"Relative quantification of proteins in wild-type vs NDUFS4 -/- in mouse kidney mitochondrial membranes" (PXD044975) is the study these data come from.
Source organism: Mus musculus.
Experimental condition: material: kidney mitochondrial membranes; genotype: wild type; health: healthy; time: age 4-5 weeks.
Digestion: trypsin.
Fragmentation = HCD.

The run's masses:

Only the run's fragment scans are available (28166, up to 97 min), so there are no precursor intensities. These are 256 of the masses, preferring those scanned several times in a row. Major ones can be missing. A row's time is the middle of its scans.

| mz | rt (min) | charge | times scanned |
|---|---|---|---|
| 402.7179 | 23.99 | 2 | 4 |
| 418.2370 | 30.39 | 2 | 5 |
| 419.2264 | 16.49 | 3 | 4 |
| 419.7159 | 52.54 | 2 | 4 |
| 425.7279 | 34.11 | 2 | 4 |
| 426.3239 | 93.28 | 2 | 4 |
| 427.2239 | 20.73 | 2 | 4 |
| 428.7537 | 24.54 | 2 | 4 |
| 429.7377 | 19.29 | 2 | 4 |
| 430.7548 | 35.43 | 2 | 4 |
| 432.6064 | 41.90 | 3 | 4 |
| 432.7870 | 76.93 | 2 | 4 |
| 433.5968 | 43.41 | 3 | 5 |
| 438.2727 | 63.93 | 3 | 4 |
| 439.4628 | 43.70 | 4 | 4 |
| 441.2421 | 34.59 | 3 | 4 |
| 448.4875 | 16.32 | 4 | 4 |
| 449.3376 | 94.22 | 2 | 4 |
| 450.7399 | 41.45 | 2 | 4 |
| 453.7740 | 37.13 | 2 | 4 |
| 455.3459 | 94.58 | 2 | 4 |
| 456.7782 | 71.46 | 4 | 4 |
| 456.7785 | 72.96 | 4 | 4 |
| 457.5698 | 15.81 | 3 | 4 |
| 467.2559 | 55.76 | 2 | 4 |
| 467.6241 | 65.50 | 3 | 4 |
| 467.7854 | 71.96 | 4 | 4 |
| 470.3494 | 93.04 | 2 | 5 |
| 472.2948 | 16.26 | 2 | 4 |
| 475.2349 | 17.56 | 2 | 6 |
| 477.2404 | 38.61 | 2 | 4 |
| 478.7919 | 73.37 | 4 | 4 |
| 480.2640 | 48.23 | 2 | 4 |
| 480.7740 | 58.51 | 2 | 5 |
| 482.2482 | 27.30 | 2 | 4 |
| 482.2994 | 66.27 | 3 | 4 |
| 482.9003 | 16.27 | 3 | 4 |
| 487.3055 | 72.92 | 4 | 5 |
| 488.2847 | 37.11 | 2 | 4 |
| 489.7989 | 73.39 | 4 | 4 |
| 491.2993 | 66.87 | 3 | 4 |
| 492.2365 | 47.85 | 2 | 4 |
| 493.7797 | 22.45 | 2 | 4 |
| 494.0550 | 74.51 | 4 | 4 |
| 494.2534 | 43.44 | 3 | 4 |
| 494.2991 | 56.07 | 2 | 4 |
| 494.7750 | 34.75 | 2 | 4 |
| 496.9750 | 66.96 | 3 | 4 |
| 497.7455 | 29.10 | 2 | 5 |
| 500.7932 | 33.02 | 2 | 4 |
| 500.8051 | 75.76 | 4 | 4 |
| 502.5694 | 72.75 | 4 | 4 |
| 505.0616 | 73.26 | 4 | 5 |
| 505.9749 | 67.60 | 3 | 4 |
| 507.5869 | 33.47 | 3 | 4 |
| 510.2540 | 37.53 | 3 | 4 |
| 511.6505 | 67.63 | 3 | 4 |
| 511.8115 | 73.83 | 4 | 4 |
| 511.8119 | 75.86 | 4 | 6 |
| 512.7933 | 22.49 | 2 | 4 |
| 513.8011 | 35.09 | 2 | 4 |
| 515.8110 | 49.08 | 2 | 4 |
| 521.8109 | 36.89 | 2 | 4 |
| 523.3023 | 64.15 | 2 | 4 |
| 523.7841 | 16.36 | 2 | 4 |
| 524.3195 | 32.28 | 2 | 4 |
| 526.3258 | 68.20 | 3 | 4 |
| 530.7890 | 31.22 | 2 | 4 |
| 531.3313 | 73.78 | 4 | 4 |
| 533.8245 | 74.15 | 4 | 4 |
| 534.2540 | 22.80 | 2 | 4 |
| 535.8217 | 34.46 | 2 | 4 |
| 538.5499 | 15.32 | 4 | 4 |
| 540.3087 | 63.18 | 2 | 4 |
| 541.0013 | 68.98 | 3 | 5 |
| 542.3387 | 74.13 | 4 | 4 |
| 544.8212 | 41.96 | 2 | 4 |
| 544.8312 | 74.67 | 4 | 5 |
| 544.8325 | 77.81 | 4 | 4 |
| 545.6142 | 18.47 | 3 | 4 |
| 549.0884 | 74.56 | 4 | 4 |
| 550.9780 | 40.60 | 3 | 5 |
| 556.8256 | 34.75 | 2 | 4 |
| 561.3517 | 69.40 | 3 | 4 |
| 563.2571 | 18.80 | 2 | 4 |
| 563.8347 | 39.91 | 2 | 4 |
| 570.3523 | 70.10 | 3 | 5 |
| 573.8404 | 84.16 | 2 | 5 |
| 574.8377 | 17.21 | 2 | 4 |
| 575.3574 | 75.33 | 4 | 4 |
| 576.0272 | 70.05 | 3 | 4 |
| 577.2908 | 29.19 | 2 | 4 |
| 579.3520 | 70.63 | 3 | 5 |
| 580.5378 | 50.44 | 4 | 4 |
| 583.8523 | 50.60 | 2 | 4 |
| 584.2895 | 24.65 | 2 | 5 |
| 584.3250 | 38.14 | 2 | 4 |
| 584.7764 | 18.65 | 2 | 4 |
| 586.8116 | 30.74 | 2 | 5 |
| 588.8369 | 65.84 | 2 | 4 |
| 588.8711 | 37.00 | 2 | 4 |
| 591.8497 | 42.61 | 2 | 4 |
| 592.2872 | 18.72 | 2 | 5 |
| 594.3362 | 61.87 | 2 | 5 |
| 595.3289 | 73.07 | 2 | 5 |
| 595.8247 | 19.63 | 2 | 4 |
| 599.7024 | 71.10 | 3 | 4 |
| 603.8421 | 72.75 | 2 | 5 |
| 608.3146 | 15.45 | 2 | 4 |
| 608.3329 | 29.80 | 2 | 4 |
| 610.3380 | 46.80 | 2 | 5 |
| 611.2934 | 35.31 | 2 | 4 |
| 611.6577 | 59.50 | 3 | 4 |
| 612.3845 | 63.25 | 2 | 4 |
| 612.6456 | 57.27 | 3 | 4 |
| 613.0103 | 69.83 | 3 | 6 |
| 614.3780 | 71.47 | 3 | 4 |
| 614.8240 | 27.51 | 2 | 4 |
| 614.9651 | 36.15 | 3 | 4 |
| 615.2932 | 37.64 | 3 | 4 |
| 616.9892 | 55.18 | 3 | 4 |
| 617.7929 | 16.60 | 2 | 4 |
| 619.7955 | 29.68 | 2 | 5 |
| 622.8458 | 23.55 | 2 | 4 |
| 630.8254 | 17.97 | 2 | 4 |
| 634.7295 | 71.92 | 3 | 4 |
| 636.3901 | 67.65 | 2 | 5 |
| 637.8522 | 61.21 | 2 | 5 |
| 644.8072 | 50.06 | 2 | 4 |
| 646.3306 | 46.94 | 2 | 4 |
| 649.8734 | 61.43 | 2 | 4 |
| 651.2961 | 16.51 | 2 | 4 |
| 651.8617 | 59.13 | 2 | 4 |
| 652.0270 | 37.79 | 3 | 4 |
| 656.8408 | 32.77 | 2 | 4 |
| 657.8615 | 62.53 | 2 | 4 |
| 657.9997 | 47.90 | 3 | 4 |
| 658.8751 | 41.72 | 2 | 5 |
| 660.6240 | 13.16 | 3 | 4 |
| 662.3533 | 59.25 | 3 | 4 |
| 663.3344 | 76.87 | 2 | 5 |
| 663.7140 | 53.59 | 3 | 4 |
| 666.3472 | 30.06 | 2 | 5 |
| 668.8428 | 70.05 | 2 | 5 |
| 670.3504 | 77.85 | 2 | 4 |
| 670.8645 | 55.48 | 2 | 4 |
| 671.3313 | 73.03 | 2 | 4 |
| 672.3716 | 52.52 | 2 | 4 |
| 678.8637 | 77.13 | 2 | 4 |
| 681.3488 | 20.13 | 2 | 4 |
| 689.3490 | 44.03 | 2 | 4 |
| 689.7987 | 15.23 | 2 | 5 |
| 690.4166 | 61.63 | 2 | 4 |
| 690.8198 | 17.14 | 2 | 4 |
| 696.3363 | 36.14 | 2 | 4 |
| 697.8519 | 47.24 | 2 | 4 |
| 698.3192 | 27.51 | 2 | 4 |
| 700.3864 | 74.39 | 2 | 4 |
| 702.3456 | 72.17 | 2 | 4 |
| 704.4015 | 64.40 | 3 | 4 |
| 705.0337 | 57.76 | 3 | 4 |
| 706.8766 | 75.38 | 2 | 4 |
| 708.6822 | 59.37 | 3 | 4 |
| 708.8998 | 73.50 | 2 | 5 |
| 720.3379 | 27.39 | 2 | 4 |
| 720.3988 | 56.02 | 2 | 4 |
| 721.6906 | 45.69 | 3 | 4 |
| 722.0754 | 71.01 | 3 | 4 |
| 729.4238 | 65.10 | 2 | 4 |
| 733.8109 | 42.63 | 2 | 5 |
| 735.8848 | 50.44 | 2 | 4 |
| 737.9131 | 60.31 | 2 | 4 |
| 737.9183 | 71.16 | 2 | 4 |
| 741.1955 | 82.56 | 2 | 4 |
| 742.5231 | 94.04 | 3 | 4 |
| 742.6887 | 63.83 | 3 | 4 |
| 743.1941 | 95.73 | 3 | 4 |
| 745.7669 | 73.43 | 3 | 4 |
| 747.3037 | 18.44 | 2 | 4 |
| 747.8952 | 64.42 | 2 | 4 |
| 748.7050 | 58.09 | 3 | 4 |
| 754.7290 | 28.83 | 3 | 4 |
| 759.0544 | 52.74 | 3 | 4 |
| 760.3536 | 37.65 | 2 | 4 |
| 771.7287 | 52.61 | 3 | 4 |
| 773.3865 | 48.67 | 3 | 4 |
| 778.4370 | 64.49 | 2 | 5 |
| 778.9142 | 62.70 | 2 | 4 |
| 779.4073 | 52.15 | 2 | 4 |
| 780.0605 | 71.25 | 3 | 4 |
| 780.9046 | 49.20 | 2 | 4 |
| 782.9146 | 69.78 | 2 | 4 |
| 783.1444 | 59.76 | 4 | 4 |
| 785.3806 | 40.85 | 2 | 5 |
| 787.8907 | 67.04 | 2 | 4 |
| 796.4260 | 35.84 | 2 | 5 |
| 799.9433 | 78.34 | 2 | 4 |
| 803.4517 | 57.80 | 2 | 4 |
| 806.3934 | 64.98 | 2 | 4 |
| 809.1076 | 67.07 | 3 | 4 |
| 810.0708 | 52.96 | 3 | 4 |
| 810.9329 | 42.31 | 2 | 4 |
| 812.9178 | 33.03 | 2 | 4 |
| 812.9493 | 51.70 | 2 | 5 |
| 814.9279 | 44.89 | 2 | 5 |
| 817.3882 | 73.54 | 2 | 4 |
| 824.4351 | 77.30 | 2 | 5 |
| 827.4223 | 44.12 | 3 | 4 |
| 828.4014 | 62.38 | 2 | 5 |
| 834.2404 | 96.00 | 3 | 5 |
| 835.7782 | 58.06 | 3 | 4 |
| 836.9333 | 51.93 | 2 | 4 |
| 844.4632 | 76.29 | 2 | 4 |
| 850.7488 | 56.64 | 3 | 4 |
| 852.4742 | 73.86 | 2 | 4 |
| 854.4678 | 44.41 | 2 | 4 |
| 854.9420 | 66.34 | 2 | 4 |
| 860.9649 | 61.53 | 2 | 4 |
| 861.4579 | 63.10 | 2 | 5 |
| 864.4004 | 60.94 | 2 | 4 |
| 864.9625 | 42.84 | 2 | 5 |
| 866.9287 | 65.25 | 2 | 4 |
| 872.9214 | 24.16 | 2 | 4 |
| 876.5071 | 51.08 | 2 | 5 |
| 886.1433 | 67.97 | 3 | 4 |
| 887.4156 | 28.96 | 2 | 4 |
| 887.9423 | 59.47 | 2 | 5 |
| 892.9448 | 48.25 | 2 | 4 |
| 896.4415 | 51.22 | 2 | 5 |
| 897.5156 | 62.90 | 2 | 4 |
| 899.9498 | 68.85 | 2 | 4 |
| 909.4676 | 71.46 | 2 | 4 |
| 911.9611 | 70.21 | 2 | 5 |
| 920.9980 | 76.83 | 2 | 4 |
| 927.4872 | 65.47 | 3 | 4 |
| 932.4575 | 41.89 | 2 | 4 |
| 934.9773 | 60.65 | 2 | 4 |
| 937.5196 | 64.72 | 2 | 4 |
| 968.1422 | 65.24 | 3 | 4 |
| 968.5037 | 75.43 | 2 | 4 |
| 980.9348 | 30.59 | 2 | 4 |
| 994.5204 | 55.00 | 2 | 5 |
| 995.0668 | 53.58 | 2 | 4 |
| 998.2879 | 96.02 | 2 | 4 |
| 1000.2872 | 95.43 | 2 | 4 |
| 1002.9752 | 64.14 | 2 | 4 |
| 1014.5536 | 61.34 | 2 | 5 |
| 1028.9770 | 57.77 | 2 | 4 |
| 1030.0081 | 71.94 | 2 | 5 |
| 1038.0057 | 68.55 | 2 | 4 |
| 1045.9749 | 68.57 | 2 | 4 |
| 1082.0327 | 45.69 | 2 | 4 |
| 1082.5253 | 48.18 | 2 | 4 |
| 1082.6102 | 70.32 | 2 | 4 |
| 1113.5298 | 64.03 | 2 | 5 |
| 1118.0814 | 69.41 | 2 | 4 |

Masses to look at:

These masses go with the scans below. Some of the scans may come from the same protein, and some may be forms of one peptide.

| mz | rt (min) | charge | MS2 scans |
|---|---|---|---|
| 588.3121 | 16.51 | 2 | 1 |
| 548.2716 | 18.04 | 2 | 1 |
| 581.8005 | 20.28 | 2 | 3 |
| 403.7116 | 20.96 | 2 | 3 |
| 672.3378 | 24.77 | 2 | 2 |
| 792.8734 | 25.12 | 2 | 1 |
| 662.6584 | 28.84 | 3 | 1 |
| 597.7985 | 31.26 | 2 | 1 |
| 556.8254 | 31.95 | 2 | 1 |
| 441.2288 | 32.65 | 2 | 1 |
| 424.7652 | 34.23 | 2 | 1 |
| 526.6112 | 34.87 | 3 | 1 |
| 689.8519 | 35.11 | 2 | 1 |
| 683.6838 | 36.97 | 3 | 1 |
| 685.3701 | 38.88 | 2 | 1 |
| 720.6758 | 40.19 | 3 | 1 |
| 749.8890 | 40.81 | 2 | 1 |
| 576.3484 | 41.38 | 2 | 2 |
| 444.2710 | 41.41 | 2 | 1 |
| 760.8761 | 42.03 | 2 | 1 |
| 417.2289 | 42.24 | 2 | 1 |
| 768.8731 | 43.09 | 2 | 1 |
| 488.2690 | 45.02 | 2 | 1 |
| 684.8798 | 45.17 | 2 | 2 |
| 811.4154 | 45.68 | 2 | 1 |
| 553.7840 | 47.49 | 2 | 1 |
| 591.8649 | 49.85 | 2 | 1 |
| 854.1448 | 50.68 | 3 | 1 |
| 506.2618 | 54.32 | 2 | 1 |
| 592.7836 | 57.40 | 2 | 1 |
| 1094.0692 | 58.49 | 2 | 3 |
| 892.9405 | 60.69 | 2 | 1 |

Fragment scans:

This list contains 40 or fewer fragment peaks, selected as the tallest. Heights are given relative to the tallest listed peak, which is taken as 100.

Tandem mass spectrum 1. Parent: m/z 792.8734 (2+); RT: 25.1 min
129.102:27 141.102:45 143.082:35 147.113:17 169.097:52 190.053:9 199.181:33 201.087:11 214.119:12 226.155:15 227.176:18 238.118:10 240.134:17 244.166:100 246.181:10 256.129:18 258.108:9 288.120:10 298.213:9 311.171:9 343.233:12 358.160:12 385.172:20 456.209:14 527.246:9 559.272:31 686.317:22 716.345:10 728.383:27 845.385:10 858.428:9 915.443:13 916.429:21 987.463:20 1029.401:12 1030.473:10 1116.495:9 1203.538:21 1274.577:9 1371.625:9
Assignment: AAAPASEAAEEEDVPK [99%]
Source protein: Large ribosomal subunit protein bL12m (Mrpl12, Q9DB15)
Peaks accounted for: y2 = 244.166, int. AP = 169.097, int. AP-CO = 141.102, b2 = 143.082, y1-H2O = 129.102, y13++ = 686.317, y11 = 1203.538, y8 = 916.429, int. PASE = 385.172, y9 = 987.463, int. PAS = 256.129, y1 = 147.113, int. AAP = 240.134, y2-H2O = 226.155, int. PASEA = 456.209, b3 = 214.119, y3 = 343.233, int. EA = 201.087, y7 = 845.385, y6 = 716.345, int. PAS-H2O = 238.118, int. ASE = 288.120, y12 = 1274.577, int. PASEAA = 527.246, y13 = 1371.625, b4 = 311.171

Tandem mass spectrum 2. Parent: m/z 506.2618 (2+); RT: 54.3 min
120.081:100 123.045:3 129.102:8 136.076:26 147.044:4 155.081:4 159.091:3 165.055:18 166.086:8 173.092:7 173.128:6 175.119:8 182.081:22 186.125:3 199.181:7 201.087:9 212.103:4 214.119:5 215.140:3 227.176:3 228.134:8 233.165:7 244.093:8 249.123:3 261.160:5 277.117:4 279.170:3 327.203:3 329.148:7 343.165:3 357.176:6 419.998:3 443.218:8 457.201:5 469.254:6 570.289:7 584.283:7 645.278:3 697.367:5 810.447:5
Assignment: INVNEIFY [98%]
Source protein: Ras-related protein Rap-1A (Rap1a, P62835) (or a close relative)
Peaks accounted for: imm F = 120.081, imm Y = 136.076, y1 = 182.081, b2 = 228.134, int. NE = 244.093, int. IF-CO = 233.165, b5 = 570.289, y2 = 329.148, int. NEI = 357.176, int. NV = 214.119, int. NVNE = 457.201, int. IF = 261.160, b3 = 327.203, int. NV-CO = 186.125

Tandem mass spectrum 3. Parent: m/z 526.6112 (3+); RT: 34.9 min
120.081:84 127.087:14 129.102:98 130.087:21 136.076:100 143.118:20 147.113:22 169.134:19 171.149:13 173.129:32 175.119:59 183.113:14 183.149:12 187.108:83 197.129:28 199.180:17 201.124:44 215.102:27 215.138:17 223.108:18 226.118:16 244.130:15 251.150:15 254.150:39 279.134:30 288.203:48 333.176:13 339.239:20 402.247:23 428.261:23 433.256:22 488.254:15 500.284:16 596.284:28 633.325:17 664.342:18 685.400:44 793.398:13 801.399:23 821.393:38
Assignment: DVVVQHVHFDGLGR [90%]
Source protein: Sorting and assembly machinery component 50 homolog (Samm50, Q8BGH2)
Peaks accounted for: imm F = 120.081, a2 = 187.108, y1 = 175.119, b2 = 215.102, y4 = 402.247, y7 = 801.399, y6 = 664.342

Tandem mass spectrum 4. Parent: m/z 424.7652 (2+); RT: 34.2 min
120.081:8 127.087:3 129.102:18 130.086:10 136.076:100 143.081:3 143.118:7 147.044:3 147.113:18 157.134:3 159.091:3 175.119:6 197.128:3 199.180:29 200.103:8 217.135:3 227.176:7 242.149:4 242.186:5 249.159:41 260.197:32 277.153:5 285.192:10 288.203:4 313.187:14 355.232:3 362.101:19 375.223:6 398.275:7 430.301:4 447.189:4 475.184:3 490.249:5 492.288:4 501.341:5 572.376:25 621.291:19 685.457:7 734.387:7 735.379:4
Assignment: YLAAGLLK [99%]
Source protein: Peroxisomal trans-2-enoyl-CoA reductase (Pecr, Q99MZ7)
Peaks accounted for: imm Y = 136.076, a2 = 249.159, y2 = 260.197, int. LL-CO = 199.180, y6 = 572.376, y1-H2O = 129.102, y1 = 147.113, int. LAAG = 313.187, y1-NH3 = 130.086, int. AAG = 200.103, int. LL = 227.176, y7 = 685.457, b2 = 277.153, y5 = 501.341, y2-H2O = 242.186, y4 = 430.301, int. AGL = 242.149, int. AGLL = 355.232, int. AA = 143.081

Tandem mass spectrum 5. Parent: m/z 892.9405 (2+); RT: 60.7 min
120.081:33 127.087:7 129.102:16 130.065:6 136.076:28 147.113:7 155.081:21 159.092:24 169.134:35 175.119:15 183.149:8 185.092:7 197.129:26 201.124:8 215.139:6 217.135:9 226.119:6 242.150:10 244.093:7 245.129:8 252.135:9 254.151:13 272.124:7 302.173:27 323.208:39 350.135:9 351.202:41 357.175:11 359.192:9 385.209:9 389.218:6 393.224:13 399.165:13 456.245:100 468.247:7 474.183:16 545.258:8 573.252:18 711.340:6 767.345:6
Assignment: IQDVGLMPMGGMVPGPVS [60%]
Source protein: Large ribosomal subunit protein bL12m (Mrpl12, Q9DB15), if the peptide is right
Peaks accounted for: b4 = 456.245, int. VPGP = 351.202, y3 = 302.173, int. PMGGMV = 573.252, int. PMGGM = 474.183, int. VPG = 254.151, b3 = 357.175, b2 = 242.150, int. PGP = 252.135, int. DVGL = 385.209, y4 = 359.192, int. DVG = 272.124

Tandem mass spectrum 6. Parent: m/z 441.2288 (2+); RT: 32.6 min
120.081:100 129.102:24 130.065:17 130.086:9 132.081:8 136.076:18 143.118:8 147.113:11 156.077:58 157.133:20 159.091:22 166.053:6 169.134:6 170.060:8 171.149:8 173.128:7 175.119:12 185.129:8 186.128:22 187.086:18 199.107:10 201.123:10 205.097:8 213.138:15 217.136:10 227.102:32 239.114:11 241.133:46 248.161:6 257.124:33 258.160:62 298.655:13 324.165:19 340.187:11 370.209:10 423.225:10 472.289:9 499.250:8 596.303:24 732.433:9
Assignment: WVPEITH [99%]
Source protein: Cell division control protein 42 homolog (Cdc42, P60766)
Peaks accounted for: a2 = 258.160, y1 = 156.077, y2 = 257.124, y5 = 596.303, imm W = 159.091, y5++ = 298.655, int. PEI = 340.187, y2-H2O = 239.114, y3 = 370.209, y4 = 499.250

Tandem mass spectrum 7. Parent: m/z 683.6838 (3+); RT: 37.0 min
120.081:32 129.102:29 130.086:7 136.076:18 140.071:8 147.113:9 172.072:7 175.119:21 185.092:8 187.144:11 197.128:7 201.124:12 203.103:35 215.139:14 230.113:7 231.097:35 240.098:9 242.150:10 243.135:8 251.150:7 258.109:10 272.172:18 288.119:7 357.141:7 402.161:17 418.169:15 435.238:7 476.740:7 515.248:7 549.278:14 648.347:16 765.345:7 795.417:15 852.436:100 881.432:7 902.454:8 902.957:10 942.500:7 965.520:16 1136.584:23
Assignment: QEILENKDVVVQHVHFD [60%]
Source protein: Sorting and assembly machinery component 50 homolog (Samm50, Q8BGH2), if the peptide is right
Peaks accounted for: imm F = 120.081, y3 = 418.169, b2 = 258.109, b2-H2O = 240.098, y7 = 881.432, a2 = 230.113, b8-H2O++ = 476.740, y6-NH3 = 765.345

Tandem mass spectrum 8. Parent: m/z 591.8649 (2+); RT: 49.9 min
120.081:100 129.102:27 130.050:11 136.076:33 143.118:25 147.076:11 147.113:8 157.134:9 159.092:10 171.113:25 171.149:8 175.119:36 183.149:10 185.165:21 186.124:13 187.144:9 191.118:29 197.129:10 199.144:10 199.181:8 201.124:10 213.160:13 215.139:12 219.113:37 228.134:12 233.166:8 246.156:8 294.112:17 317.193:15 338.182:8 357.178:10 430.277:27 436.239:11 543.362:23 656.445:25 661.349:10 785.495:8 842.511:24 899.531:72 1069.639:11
Assignment: LGLGGELLLAAR [99%]
Source protein: Atypical kinase COQ8A, mitochondrial (Coq8a, Q60936)
Peaks accounted for: y9 = 899.531, y1 = 175.119, y4 = 430.277, a2 = 143.118, y6 = 656.445, b2 = 171.113, y8 = 842.511, y5 = 543.362, y3 = 317.193, int. GLG = 228.134, y11 = 1069.639, int. LGGE = 357.178, y2 = 246.156, y7 = 785.495

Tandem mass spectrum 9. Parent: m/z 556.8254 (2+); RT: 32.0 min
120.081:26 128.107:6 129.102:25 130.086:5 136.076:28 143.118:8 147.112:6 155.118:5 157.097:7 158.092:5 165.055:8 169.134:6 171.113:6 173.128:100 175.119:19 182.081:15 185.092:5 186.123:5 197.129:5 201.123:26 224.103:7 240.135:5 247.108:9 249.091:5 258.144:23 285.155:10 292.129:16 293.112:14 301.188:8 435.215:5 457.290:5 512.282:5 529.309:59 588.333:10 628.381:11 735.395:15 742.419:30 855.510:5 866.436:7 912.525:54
Assignment: TVGLNVPASVR [99%]
Source protein: Cytochrome b-c1 complex subunit Rieske, mitochondrial (Uqcrfs1, Q9CR68)
Peaks accounted for: a2 = 173.128, y5 = 529.309, y9 = 912.525, y7 = 742.419, b2 = 201.123, int. VG-CO = 129.102, b3 = 258.144, y1 = 175.119, y6 = 628.381, int. GLN = 285.155, int. GL-CO = 143.118, int. VG = 157.097, int. VP-CO = 169.134, int. GL = 171.113, y8 = 855.510, y5-NH3 = 512.282, y1-NH3 = 158.092, int. VP = 197.129, b3-H2O = 240.135

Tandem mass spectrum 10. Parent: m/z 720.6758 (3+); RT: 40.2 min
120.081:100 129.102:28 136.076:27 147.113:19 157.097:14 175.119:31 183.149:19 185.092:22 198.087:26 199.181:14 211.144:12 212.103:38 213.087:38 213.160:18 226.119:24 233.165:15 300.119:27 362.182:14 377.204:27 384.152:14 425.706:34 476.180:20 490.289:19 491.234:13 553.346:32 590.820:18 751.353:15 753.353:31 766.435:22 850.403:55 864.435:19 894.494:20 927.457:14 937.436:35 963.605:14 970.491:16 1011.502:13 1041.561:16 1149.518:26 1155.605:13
Assignment: QHPQPYIFPDSPGGTSFER [99%]
Source protein: NADH dehydrogenase [ubiquinone] 1 beta subcomplex subunit 9 (Ndufb9, Q9CQJ8)
Peaks accounted for: imm F = 120.081, y8 = 850.403, int. PGG = 212.103, int. PD = 213.087, y9 = 937.436, y8++ = 425.706, y1 = 175.119, y7 = 753.353, int. PDS = 300.119, imm Y = 136.076, y11 = 1149.518, y3++ = 226.119, int. SP = 185.092, b7 = 864.435, b6 = 751.353, int. SP-CO = 157.097, b4 = 491.234, b8 = 1011.502

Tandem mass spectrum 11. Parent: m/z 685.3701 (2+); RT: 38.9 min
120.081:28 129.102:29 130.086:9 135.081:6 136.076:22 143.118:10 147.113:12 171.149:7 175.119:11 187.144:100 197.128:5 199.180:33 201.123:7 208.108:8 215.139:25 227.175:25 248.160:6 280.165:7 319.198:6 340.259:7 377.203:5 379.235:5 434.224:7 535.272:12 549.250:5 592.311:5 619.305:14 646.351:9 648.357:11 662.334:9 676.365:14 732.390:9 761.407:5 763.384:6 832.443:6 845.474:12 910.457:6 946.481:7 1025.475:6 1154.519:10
Assignment: QPVVNAVIDDATK [99%]
Source protein: Dihydrolipoyllysine-residue succinyltransferase component of 2-oxoglutarate dehydrogenase complex, mitochondrial (Dlst, Q9D2G2)
Peaks accounted for: y1-H2O = 129.102, p-H2O++ = 676.365, y1 = 147.113, y1-NH3 = 130.086, y6 = 662.334, b2-H2O = 208.108, y9 = 946.481, y4 = 434.224, y3 = 319.198, y2 = 248.160, y8 = 832.443, y7 = 761.407, b6-NH3 = 592.311, y5 = 549.250

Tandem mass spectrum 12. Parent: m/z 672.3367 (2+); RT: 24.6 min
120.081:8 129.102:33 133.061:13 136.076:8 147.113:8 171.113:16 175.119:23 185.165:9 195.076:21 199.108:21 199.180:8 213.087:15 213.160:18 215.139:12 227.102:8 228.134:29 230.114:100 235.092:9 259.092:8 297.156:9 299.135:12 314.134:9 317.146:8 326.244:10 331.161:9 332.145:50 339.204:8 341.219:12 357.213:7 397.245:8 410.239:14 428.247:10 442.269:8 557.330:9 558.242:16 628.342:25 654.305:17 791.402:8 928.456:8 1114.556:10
Assignment: unknown

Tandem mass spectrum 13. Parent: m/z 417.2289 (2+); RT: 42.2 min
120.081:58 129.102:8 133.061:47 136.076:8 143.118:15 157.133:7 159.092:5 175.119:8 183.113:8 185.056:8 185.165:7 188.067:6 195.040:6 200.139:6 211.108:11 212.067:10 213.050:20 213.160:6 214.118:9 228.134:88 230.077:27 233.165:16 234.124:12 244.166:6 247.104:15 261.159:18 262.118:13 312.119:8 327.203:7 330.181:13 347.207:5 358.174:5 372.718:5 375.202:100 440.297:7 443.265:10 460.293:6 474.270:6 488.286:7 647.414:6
Assignment: INFLVNN [98%]
Source protein: Peroxisomal trans-2-enoyl-CoA reductase (Pecr, Q99MZ7)
Peaks accounted for: b3 = 375.202, b2 = 228.134, imm F = 120.081, y1 = 133.061, y2-NH3 = 230.077, int. FL = 261.159, int. FL-CO = 233.165, y2 = 247.104, int. NF = 262.118, int. NF-CO = 234.124, b2-NH3 = 211.108, int. VN = 214.118, int. LV-CO = 185.165, int. LVN = 327.203, b4 = 488.286, int. NFLV = 474.270, a2 = 200.139, int. LV = 213.160, a4 = 460.293, a3 = 347.207, b3-NH3 = 358.174

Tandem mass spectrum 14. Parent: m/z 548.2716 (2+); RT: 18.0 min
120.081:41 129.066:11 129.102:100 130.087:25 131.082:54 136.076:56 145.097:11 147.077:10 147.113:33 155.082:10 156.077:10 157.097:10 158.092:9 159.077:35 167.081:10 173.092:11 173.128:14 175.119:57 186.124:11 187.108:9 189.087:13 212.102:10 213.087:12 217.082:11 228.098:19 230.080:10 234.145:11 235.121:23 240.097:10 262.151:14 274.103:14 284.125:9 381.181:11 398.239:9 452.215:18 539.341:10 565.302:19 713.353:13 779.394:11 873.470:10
Assignment: SASADVLAM(ox)SK [99%]
Source protein: Cytochrome b-c1 complex subunit Rieske, mitochondrial (Uqcrfs1, Q9CR68)
Peaks accounted for: y1-H2O = 129.102, a2 = 131.082, b2 = 159.077, y1 = 147.113, y1-NH3 = 130.087, y5 = 565.302, b3-H2O = 228.098, y4 = 452.215, int. SAD = 274.103, y3 = 381.181, y2 = 234.145, y7 = 779.394, y9-CH4SO = 873.470

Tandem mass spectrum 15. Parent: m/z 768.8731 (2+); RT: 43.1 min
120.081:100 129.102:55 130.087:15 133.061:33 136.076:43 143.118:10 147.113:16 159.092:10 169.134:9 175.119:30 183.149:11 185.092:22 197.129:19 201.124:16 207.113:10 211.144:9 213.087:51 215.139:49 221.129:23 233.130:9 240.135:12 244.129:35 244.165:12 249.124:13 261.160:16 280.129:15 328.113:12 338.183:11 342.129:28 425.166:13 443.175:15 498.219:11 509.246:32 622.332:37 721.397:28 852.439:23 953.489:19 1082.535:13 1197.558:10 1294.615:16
Assignment: EIPDETMVIGNYR [99%]
Source protein: Transmembrane emp24 domain-containing protein 4 (Tmed4, Q8R1V4) (or a close relative)
Peaks accounted for: a2 = 215.139, imm Y = 136.076, y5 = 622.332, y4 = 509.246, y1 = 175.119, y6 = 721.397, int. PDE = 342.129, y7 = 852.439, y8 = 953.489, y11 = 1294.615, int. PDET = 443.175, y9 = 1082.535, y2 = 338.183, y10 = 1197.558

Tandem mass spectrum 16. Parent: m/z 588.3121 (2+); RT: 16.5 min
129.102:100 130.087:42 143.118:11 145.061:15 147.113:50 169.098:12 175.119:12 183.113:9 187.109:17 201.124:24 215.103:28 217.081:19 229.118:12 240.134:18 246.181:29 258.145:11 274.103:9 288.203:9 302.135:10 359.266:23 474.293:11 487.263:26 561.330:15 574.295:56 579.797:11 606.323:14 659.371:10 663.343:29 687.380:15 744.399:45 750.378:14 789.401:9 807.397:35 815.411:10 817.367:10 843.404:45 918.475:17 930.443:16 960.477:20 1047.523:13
Assignment: KEEEVSN(deam)LVK [99%]
Source protein: Peroxisomal trans-2-enoyl-CoA reductase (Pecr, Q99MZ7)
Peaks accounted for: y1-H2O = 129.102, y1 = 147.113, y1-NH3 = 130.087, y2 = 246.181, y3 = 359.266, b2-H2O = 240.134, y8 = 918.475, b8 = 930.443, y5 = 561.330, y9 = 1047.523, b2 = 258.145, y4 = 474.293, p-NH3++ = 579.797, int. VSN(deam) = 302.135

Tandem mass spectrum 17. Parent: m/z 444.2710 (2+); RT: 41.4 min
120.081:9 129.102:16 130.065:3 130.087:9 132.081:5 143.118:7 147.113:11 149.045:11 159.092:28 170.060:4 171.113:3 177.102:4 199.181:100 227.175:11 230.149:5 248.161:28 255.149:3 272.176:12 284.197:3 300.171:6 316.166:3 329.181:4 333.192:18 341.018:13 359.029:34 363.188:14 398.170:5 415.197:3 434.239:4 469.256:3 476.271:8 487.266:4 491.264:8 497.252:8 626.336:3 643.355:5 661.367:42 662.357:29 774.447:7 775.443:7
Assignment: LIGLGTWK [99%]
Source protein: Aldo-keto reductase family 1 member A1 (Akr1a1, Q9JII6)
Peaks accounted for: a2 = 199.181, y6 = 661.367, imm W = 159.092, y2 = 333.192, y1-H2O = 129.102, y1 = 147.113, b2 = 227.175, y1-NH3 = 130.087, y4 = 491.264, int. IG-CO = 143.118, y7 = 774.447, y6-H2O = 643.355, int. GLGT = 329.181, y3 = 434.239, b3 = 284.197, y2-NH3 = 316.166, int. IG = 171.113

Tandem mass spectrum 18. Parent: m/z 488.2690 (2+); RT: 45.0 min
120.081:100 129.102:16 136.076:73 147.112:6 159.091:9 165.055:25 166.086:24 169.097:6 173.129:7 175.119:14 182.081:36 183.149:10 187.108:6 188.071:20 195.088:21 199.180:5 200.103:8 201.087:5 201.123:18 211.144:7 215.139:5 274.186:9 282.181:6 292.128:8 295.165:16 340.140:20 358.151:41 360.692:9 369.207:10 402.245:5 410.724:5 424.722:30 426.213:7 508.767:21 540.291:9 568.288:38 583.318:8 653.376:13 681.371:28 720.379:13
Assignment: HGYPLILY [99%]
Source protein: 3-hydroxyisobutyrate dehydrogenase, mitochondrial (Hibadh, Q99L13)
Peaks accounted for: imm Y = 136.076, b3 = 358.151, b5 = 568.288, y1 = 182.081, b6 = 681.371, b2 = 195.088, b3-H2O = 340.140, y2 = 295.165, a6 = 653.376, a5 = 540.291

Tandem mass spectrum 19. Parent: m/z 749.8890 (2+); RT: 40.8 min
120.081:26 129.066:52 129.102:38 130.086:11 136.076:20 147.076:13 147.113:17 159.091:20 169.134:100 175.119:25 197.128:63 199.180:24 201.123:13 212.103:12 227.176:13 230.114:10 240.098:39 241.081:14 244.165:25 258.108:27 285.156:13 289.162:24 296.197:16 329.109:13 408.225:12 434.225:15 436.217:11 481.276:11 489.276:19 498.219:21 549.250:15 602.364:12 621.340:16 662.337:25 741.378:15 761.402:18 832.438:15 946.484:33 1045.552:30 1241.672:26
Against scan 11, the neutral mass is about 129.04 Da heavier. Recurring here: scan 11's y1, y4, y5, y6, y7, y8 and y9.
Assignment: EQPVVNAVIDDATK [99%]
Source protein: Dihydrolipoyllysine-residue succinyltransferase component of 2-oxoglutarate dehydrogenase complex, mitochondrial (Dlst, Q9D2G2)
Peaks accounted for: b2-H2O = 240.098, y1-H2O = 129.102, y9 = 946.484, y10 = 1045.552, b2 = 258.108, y12 = 1241.672, y6 = 662.337, y7 = 761.402, y1 = 147.113, int. PVV = 296.197, y12++ = 621.340, y4 = 434.225, y8 = 832.438, y5 = 549.250, p-NH3++ = 741.378, b2-NH3 = 241.081, int. VNA = 285.156, b4-H2O = 436.217, y1-NH3 = 130.086, int. PVVNA = 481.276, a2 = 230.114

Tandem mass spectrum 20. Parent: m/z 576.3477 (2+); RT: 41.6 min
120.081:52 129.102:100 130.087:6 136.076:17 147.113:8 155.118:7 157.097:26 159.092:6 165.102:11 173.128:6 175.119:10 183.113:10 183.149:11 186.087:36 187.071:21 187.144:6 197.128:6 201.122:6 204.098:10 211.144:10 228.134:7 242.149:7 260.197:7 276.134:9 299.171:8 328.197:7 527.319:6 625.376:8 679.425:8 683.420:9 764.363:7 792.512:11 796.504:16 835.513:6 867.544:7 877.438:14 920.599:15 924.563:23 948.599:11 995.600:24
Assignment: GVAGALRPLLQG [99%]
Source protein: Cytochrome b-c1 complex subunit Rieske, mitochondrial (Uqcrfs1, Q9CR68)
Peaks accounted for: a2 = 129.102, y2-H2O = 186.087, b2 = 157.097, y10 = 995.600, y9 = 924.563, y2-NH3 = 187.071, y7 = 796.504, a10 = 920.599, int. PL-CO = 183.149, b10 = 948.599, int. PL = 211.144, y2 = 204.098, y6 = 683.420, b7 = 625.376, y3-H2O = 299.171, int. LQ = 242.149, y8 = 867.544, b3 = 228.134, y5 = 527.319, b9 = 835.513

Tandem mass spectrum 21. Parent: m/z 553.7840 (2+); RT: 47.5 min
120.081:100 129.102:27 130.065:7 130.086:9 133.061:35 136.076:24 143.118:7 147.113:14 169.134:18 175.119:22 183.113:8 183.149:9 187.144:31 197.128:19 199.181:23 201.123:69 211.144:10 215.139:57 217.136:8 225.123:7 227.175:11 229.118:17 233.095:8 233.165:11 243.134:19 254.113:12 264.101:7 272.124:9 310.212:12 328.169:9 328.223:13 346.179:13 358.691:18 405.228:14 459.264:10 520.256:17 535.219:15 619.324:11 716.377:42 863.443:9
Assignment: IITMLPSSMN [99%]
Source protein: 3-hydroxyisobutyrate dehydrogenase, mitochondrial (Hibadh, Q99L13)
Peaks accounted for: y1 = 133.061, a2 = 199.181, y5 = 535.219, b3 = 328.223, b3-H2O = 310.212, b2 = 227.175, b4 = 459.264, y2 = 264.101

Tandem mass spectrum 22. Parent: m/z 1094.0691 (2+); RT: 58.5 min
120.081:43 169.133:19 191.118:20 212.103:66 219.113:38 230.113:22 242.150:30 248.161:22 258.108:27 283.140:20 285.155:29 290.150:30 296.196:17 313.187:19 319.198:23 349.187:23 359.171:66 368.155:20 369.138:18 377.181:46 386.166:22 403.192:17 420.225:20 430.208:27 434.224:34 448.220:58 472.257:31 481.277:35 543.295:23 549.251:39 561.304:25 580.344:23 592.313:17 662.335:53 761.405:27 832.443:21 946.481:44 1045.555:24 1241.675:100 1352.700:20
Compared with scan 19, this peptide measures about 688.36 Da heavier. The peaks in common include scan 19's y4, y5, y6, y7, y8 and y10.
Assignment: ASAFALQEQPVVNAVIDDATK [99%]
Source protein: Dihydrolipoyllysine-residue succinyltransferase component of 2-oxoglutarate dehydrogenase complex, mitochondrial (Dlst, Q9D2G2)
Peaks accounted for: b4-H2O = 359.171, b3-H2O = 212.103, b5 = 448.220, y6 = 662.335, b4 = 377.181, imm F = 120.081, y5 = 549.251, int. AF = 219.113, int. PVVNA = 481.277, y4 = 434.224, int. LQ = 242.150, int. AFA = 290.150, int. VNA = 285.155, b5-H2O = 430.208, int. QE = 258.108, y7 = 761.405, b6 = 561.304, y10 = 1045.555, a4 = 349.187, int. PVVNAV = 580.344, y3 = 319.198, b6-H2O = 543.295, b3 = 230.113, int. QEQ = 386.166, y2 = 248.161, y8 = 832.443, y13-NH3 = 1352.700, int. AF-CO = 191.118, int. QEQ-H2O = 368.155, a5 = 420.225, int. ALQ = 313.187, int. PVV = 296.196

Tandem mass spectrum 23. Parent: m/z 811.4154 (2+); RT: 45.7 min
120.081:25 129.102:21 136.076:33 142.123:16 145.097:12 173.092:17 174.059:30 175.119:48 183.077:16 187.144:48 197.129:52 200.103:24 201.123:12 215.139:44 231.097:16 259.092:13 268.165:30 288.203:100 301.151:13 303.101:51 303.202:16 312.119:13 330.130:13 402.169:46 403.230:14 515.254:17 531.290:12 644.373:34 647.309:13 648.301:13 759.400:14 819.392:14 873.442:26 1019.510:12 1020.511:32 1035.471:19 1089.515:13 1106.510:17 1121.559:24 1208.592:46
Assignment: ITAQSTFNDLQDLR [99%]
Source protein: Ras-related protein Rap-1A (Rap1a, P62835) (or a close relative)
Peaks accounted for: y2 = 288.203, b2-H2O = 197.129, y1 = 175.119, a2 = 187.144, y10 = 1208.592, b2 = 215.139, y5 = 644.373, y8 = 1020.511, b3-H2O = 268.165, y7 = 873.442, imm F = 120.081, y9 = 1121.559, int. AQ = 200.103, int. TA = 173.092, y6 = 759.400, y3 = 403.230, int. TAQ = 301.151, int. TA-CO = 145.097, y4 = 531.290

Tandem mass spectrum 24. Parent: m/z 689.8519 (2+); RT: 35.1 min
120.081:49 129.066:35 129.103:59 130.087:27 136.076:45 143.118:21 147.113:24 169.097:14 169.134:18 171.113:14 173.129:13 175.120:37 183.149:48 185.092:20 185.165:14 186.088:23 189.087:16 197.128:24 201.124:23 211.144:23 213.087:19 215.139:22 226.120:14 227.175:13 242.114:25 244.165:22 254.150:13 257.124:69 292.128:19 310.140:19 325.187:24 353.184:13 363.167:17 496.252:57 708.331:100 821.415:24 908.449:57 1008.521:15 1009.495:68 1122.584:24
Assignment: AGQLTSLPDYASR [99%]
Source protein: Heat shock protein 75 kDa, mitochondrial (Trap1, Q9CQN1)
Peaks accounted for: y6 = 708.331, b3 = 257.124, y9 = 1009.495, y4 = 496.252, y8 = 908.449, int. LP-CO = 183.149, imm Y = 136.076, y1 = 175.120, b2 = 129.066, y10 = 1122.584, y7 = 821.415, int. LT-H2O = 197.128, int. SL = 201.124, int. GQ = 186.088, int. LP = 211.144, int. LT = 215.139, int. PD-CO = 185.092, int. PD = 213.087, int. TS = 189.087, int. SL-CO = 173.129, b4-NH3 = 353.184

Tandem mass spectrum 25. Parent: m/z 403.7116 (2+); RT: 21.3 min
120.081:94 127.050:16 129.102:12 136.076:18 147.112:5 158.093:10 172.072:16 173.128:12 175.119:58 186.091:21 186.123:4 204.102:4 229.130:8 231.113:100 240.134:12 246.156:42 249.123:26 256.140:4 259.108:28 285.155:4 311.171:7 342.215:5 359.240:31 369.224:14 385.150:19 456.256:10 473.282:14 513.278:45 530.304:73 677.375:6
Assignment: EFGNLAR [99%]
Source protein: Cytochrome b-c1 complex subunit 8 (Uqcrq, Q9CQ69)
Peaks accounted for: imm F = 120.081, y5 = 530.304, y1 = 175.119, y5-NH3 = 513.278, y2 = 246.156, y3 = 359.240, b2-H2O = 259.108, a2 = 249.123, int. GN = 172.072, y4 = 473.282, y4-NH3 = 456.256, y1-NH3 = 158.093, y2-NH3 = 229.130, y6 = 677.375, y3-NH3 = 342.215, int. GNL = 285.155

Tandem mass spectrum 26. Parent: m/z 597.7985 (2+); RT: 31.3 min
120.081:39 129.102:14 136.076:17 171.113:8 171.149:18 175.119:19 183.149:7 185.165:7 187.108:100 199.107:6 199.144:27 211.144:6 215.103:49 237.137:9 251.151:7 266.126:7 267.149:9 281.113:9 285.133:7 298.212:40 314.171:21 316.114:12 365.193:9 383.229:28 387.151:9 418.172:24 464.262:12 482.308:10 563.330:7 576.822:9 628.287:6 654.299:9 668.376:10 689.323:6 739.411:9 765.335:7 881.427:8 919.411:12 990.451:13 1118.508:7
Compared with scan 3, the neutral mass is about 383.23 Da lighter. Shared peaks include scan 3's b2. Moved by the same mass: scan 3's y6 to 281.113 (y2 here), y7 to 418.172 (y3 here).
Assignment: DVVVQHVHFD [99%]
Source protein: Sorting and assembly machinery component 50 homolog (Samm50, Q8BGH2)
Peaks accounted for: a2 = 187.108, b2 = 215.103, int. VVV = 298.212, imm F = 120.081, int. VV = 199.144, y3 = 418.172, b3 = 314.171, int. VV-CO = 171.149, int. VVQH = 464.262, int. VQH = 365.193, y2 = 281.113, y5 = 654.299, int. HV = 237.137, y7 = 881.427, y6-NH3 = 765.335, int. QH = 266.126, int. HF = 285.133

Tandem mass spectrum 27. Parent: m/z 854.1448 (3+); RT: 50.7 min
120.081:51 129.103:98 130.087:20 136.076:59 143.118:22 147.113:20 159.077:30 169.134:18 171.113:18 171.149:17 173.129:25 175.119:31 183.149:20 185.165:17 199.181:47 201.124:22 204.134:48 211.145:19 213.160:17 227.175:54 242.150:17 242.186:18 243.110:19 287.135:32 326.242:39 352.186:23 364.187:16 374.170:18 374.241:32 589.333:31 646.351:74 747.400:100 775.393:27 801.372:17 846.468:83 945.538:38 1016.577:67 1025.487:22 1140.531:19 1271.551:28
Assignment: TGQSYLAAGLLKNQVAVVTGGGTGIGK [90%]
Source protein: Peroxisomal trans-2-enoyl-CoA reductase (Pecr, Q99MZ7)
Peaks accounted for: y9 = 747.400, y1-H2O = 129.103, y10 = 846.468, y8 = 646.351, y12 = 1016.577, imm Y = 136.076, int. LL = 227.175, y2 = 204.134, int. LL-CO = 199.181, y11 = 945.538, b3 = 287.135, y4 = 374.241, y7 = 589.333, b2 = 159.077, int. VT-CO = 173.129, int. GL-CO = 143.118, int. VT = 201.124, y1-NH3 = 130.087, y1 = 147.113, int. NQ = 243.110, int. LK = 242.186, b4 = 374.170, int. GL = 171.113, int. AGL = 242.150, int. SYL = 364.187

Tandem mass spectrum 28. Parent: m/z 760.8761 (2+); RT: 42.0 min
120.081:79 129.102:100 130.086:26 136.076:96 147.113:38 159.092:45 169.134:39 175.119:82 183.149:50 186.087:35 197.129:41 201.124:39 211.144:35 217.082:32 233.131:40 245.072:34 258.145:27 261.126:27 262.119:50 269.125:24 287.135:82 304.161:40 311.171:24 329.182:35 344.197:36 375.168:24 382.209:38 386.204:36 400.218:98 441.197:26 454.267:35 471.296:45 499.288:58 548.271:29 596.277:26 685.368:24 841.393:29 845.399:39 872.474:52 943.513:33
Assignment: GGGQFMAPVEDITAK [75%]
Source protein: Peroxisomal trans-2-enoyl-CoA reductase (Pecr, Q99MZ7), if the peptide is right
Peaks accounted for: y1-H2O = 129.102, imm F = 120.081, y8 = 872.474, b9 = 845.399, y2-NH3 = 201.124, y1 = 147.113, y9 = 943.513, y1-NH3 = 130.086

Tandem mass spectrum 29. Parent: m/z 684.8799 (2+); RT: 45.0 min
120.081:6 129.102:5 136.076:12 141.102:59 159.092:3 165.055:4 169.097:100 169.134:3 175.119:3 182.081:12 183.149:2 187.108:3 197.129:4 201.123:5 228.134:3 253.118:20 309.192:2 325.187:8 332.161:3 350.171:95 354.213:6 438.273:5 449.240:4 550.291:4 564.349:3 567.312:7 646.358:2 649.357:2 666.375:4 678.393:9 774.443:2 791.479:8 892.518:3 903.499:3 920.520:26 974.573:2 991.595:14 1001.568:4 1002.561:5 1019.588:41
Assignment: KGPAPLNLEVPAY [99%]
Source protein: Cytochrome b-c1 complex subunit Rieske, mitochondrial (Uqcrfs1, Q9CR68)
Peaks accounted for: b2-NH3 = 169.097, y3 = 350.171, b10 = 1019.588, b9 = 920.520, y2 = 253.118, a10 = 991.595, y1 = 182.081, imm Y = 136.076, b7 = 678.393, b8 = 791.479, int. PLN = 325.187, int. PLNLE = 567.312, b4 = 354.213, b10-NH3 = 1002.561, int. PLNL = 438.273, y4 = 449.240, b10-H2O = 1001.568, int. VP = 197.129, b6 = 564.349, b9-NH3 = 903.499, int. VP-CO = 169.134, int. LN = 228.134, y3-H2O = 332.161

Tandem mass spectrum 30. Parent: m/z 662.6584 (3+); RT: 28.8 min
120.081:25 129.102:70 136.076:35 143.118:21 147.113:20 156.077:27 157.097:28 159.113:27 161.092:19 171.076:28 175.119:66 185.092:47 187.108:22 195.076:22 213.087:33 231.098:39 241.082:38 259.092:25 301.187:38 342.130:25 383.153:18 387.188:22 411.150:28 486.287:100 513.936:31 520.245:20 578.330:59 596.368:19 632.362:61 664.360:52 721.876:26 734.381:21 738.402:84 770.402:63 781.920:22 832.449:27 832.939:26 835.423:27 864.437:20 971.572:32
Assignment: EETSPDGIM(ox)TEALPPARR [90%]
Source protein: NADH dehydrogenase [ubiquinone] 1 beta subcomplex subunit 9 (Ndufb9, Q9CQJ8)
Peaks accounted for: y14-CH4SO++ = 738.402, y1 = 175.119, y14++ = 770.402, y12-CH4SO++ = 632.362, y12++ = 664.360, a2 = 231.098, b2-H2O = 241.082, y13++ = 721.876, b3-H2O = 342.130, b2 = 259.092, y16++ = 864.437, y5 = 596.368

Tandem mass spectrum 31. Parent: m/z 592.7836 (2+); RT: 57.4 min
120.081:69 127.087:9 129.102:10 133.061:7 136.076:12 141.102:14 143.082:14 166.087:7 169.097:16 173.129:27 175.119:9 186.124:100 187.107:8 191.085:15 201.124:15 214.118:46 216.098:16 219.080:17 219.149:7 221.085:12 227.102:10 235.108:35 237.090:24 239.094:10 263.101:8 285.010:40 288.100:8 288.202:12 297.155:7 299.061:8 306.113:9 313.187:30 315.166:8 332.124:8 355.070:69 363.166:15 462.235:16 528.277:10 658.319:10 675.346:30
Assignment: NVVSQFVSSMS [99%]
Source protein: Cytochrome b-c1 complex subunit Rieske, mitochondrial (Uqcrfs1, Q9CR68)
Peaks accounted for: a2 = 186.124, imm F = 120.081, b2 = 214.118, b3 = 313.187, b6 = 675.346, y2 = 237.090, y2-H2O = 219.080, int. VS-H2O = 169.097, int. SQ = 216.098, int. VSQF = 462.235, int. SQF = 363.166, b6-NH3 = 658.319, b5 = 528.277, y3-H2O = 306.113, int. VSQ = 315.166, int. VS = 187.107, int. VSQ-H2O = 297.155

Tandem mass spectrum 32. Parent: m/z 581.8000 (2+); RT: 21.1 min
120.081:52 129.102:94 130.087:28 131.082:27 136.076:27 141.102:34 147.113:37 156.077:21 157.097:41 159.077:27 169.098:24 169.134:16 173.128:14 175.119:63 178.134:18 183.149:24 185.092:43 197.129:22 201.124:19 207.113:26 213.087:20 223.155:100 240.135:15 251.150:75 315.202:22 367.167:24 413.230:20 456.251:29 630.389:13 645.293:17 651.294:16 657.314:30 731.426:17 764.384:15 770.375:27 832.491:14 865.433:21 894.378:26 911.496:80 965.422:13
Assignment: SPLTLSDQSSK [99%]
Source protein: Long-chain-fatty-acid--CoA ligase 4 (Acsl4, Q9QUJ7)
Peaks accounted for: y1-H2O = 129.102, b2 = 185.092, a2 = 157.097, y1 = 147.113, y1-NH3 = 130.087, y8 = 865.433, y6 = 651.294, y7 = 764.384

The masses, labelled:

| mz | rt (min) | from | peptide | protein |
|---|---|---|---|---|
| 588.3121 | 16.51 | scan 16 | KEEEVSN(deam)LVK | Pecr |
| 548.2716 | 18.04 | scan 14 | SASADVLAM(ox)SK | Uqcrfs1 |
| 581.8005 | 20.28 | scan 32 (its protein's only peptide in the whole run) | SPLTLSDQSSK | Acsl4 (rests on one peptide) |
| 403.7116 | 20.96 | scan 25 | EFGNLAR | Uqcrq |
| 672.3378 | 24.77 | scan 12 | not assigned | - |
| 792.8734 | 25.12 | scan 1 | AAAPASEAAEEEDVPK | Mrpl12 |
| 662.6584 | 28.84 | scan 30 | EETSPDGIM(ox)TEALPPARR | Ndufb9 |
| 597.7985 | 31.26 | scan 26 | DVVVQHVHFD | Samm50 |
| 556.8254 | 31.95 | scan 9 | TVGLNVPASVR | Uqcrfs1 |
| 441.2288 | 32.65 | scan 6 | WVPEITH | Cdc42 |
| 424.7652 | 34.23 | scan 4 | YLAAGLLK | Pecr |
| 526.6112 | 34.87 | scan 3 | DVVVQHVHFDGLGR | Samm50 |
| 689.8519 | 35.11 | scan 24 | AGQLTSLPDYASR | Trap1 |
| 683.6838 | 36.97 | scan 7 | QEILENKDVVVQHVHFD (uncertain) | Samm50, if the peptide is right |
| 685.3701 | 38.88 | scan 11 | QPVVNAVIDDATK | Dlst |
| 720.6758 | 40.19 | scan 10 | QHPQPYIFPDSPGGTSFER | Ndufb9 |
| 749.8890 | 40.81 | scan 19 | EQPVVNAVIDDATK | Dlst |
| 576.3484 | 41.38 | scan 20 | GVAGALRPLLQG | Uqcrfs1 |
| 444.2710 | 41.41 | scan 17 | LIGLGTWK | Akr1a1 |
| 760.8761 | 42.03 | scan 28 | GGGQFMAPVEDITAK (uncertain) | Pecr, if the peptide is right |
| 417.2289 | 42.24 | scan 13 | INFLVNN | Pecr |
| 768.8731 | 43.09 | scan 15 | EIPDETMVIGNYR | Tmed4 (or a close relative) |
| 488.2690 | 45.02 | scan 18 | HGYPLILY | Hibadh |
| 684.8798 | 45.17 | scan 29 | KGPAPLNLEVPAY | Uqcrfs1 |
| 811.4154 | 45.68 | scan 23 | ITAQSTFNDLQDLR | Rap1a (or a close relative) |
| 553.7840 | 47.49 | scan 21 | IITMLPSSMN | Hibadh |
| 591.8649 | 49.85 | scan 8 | LGLGGELLLAAR | Coq8a |
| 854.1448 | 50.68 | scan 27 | TGQSYLAAGLLKNQVAVVTGGGTGIGK | Pecr |
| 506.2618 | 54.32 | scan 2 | INVNEIFY | Rap1a (or a close relative) |
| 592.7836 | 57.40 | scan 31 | NVVSQFVSSMS | Uqcrfs1 |
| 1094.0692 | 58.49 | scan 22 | ASAFALQEQPVVNAVIDDATK | Dlst |
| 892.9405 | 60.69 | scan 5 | IQDVGLMPMGGMVPGPVS (uncertain) | Mrpl12, if the peptide is right |

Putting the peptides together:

- Scans 2 and 23: 2 peptides of Ras-related protein Rap-1A (Rap1a, P62835). These scans cover residues 84-97 and 152-159 of its 184 residues. Each could also come from a close relative.
- Scans 3 and 26: 2 peptides of Sorting and assembly machinery component 50 homolog (Samm50, Q8BGH2). These scans cover residues 44-57 of its 469 residues. Scan 7 may belong here too.
- Scans 4, 13, 16 and 27: 4 peptides of Peroxisomal trans-2-enoyl-CoA reductase (Pecr, Q99MZ7). These scans cover residues 6-32, 83-92 and 101-107 of its 303 residues. Scan 28 may belong here too.
- Scans 9, 14, 20, 29 and 31: 5 peptides of Cytochrome b-c1 complex subunit Rieske, mitochondrial (Uqcrfs1, Q9CR68). These scans cover residues 21-32, 67-77, 131-151 and 251-263 of its 274 residues.
- Scans 10 and 30: 2 peptides of NADH dehydrogenase [ubiquinone] 1 beta subcomplex subunit 9 (Ndufb9, Q9CQJ8). These scans cover residues 75-93 and 142-159 of its 179 residues.
- Scans 11, 19 and 22: 3 peptides of Dihydrolipoyllysine-residue succinyltransferase component of 2-oxoglutarate dehydrogenase complex, mitochondrial (Dlst, Q9D2G2). These scans cover residues 288-308 of its 454 residues.
- Scans 18 and 21: 2 peptides of 3-hydroxyisobutyrate dehydrogenase, mitochondrial (Hibadh, Q99L13). These scans cover residues 60-67 and 98-107 of its 335 residues.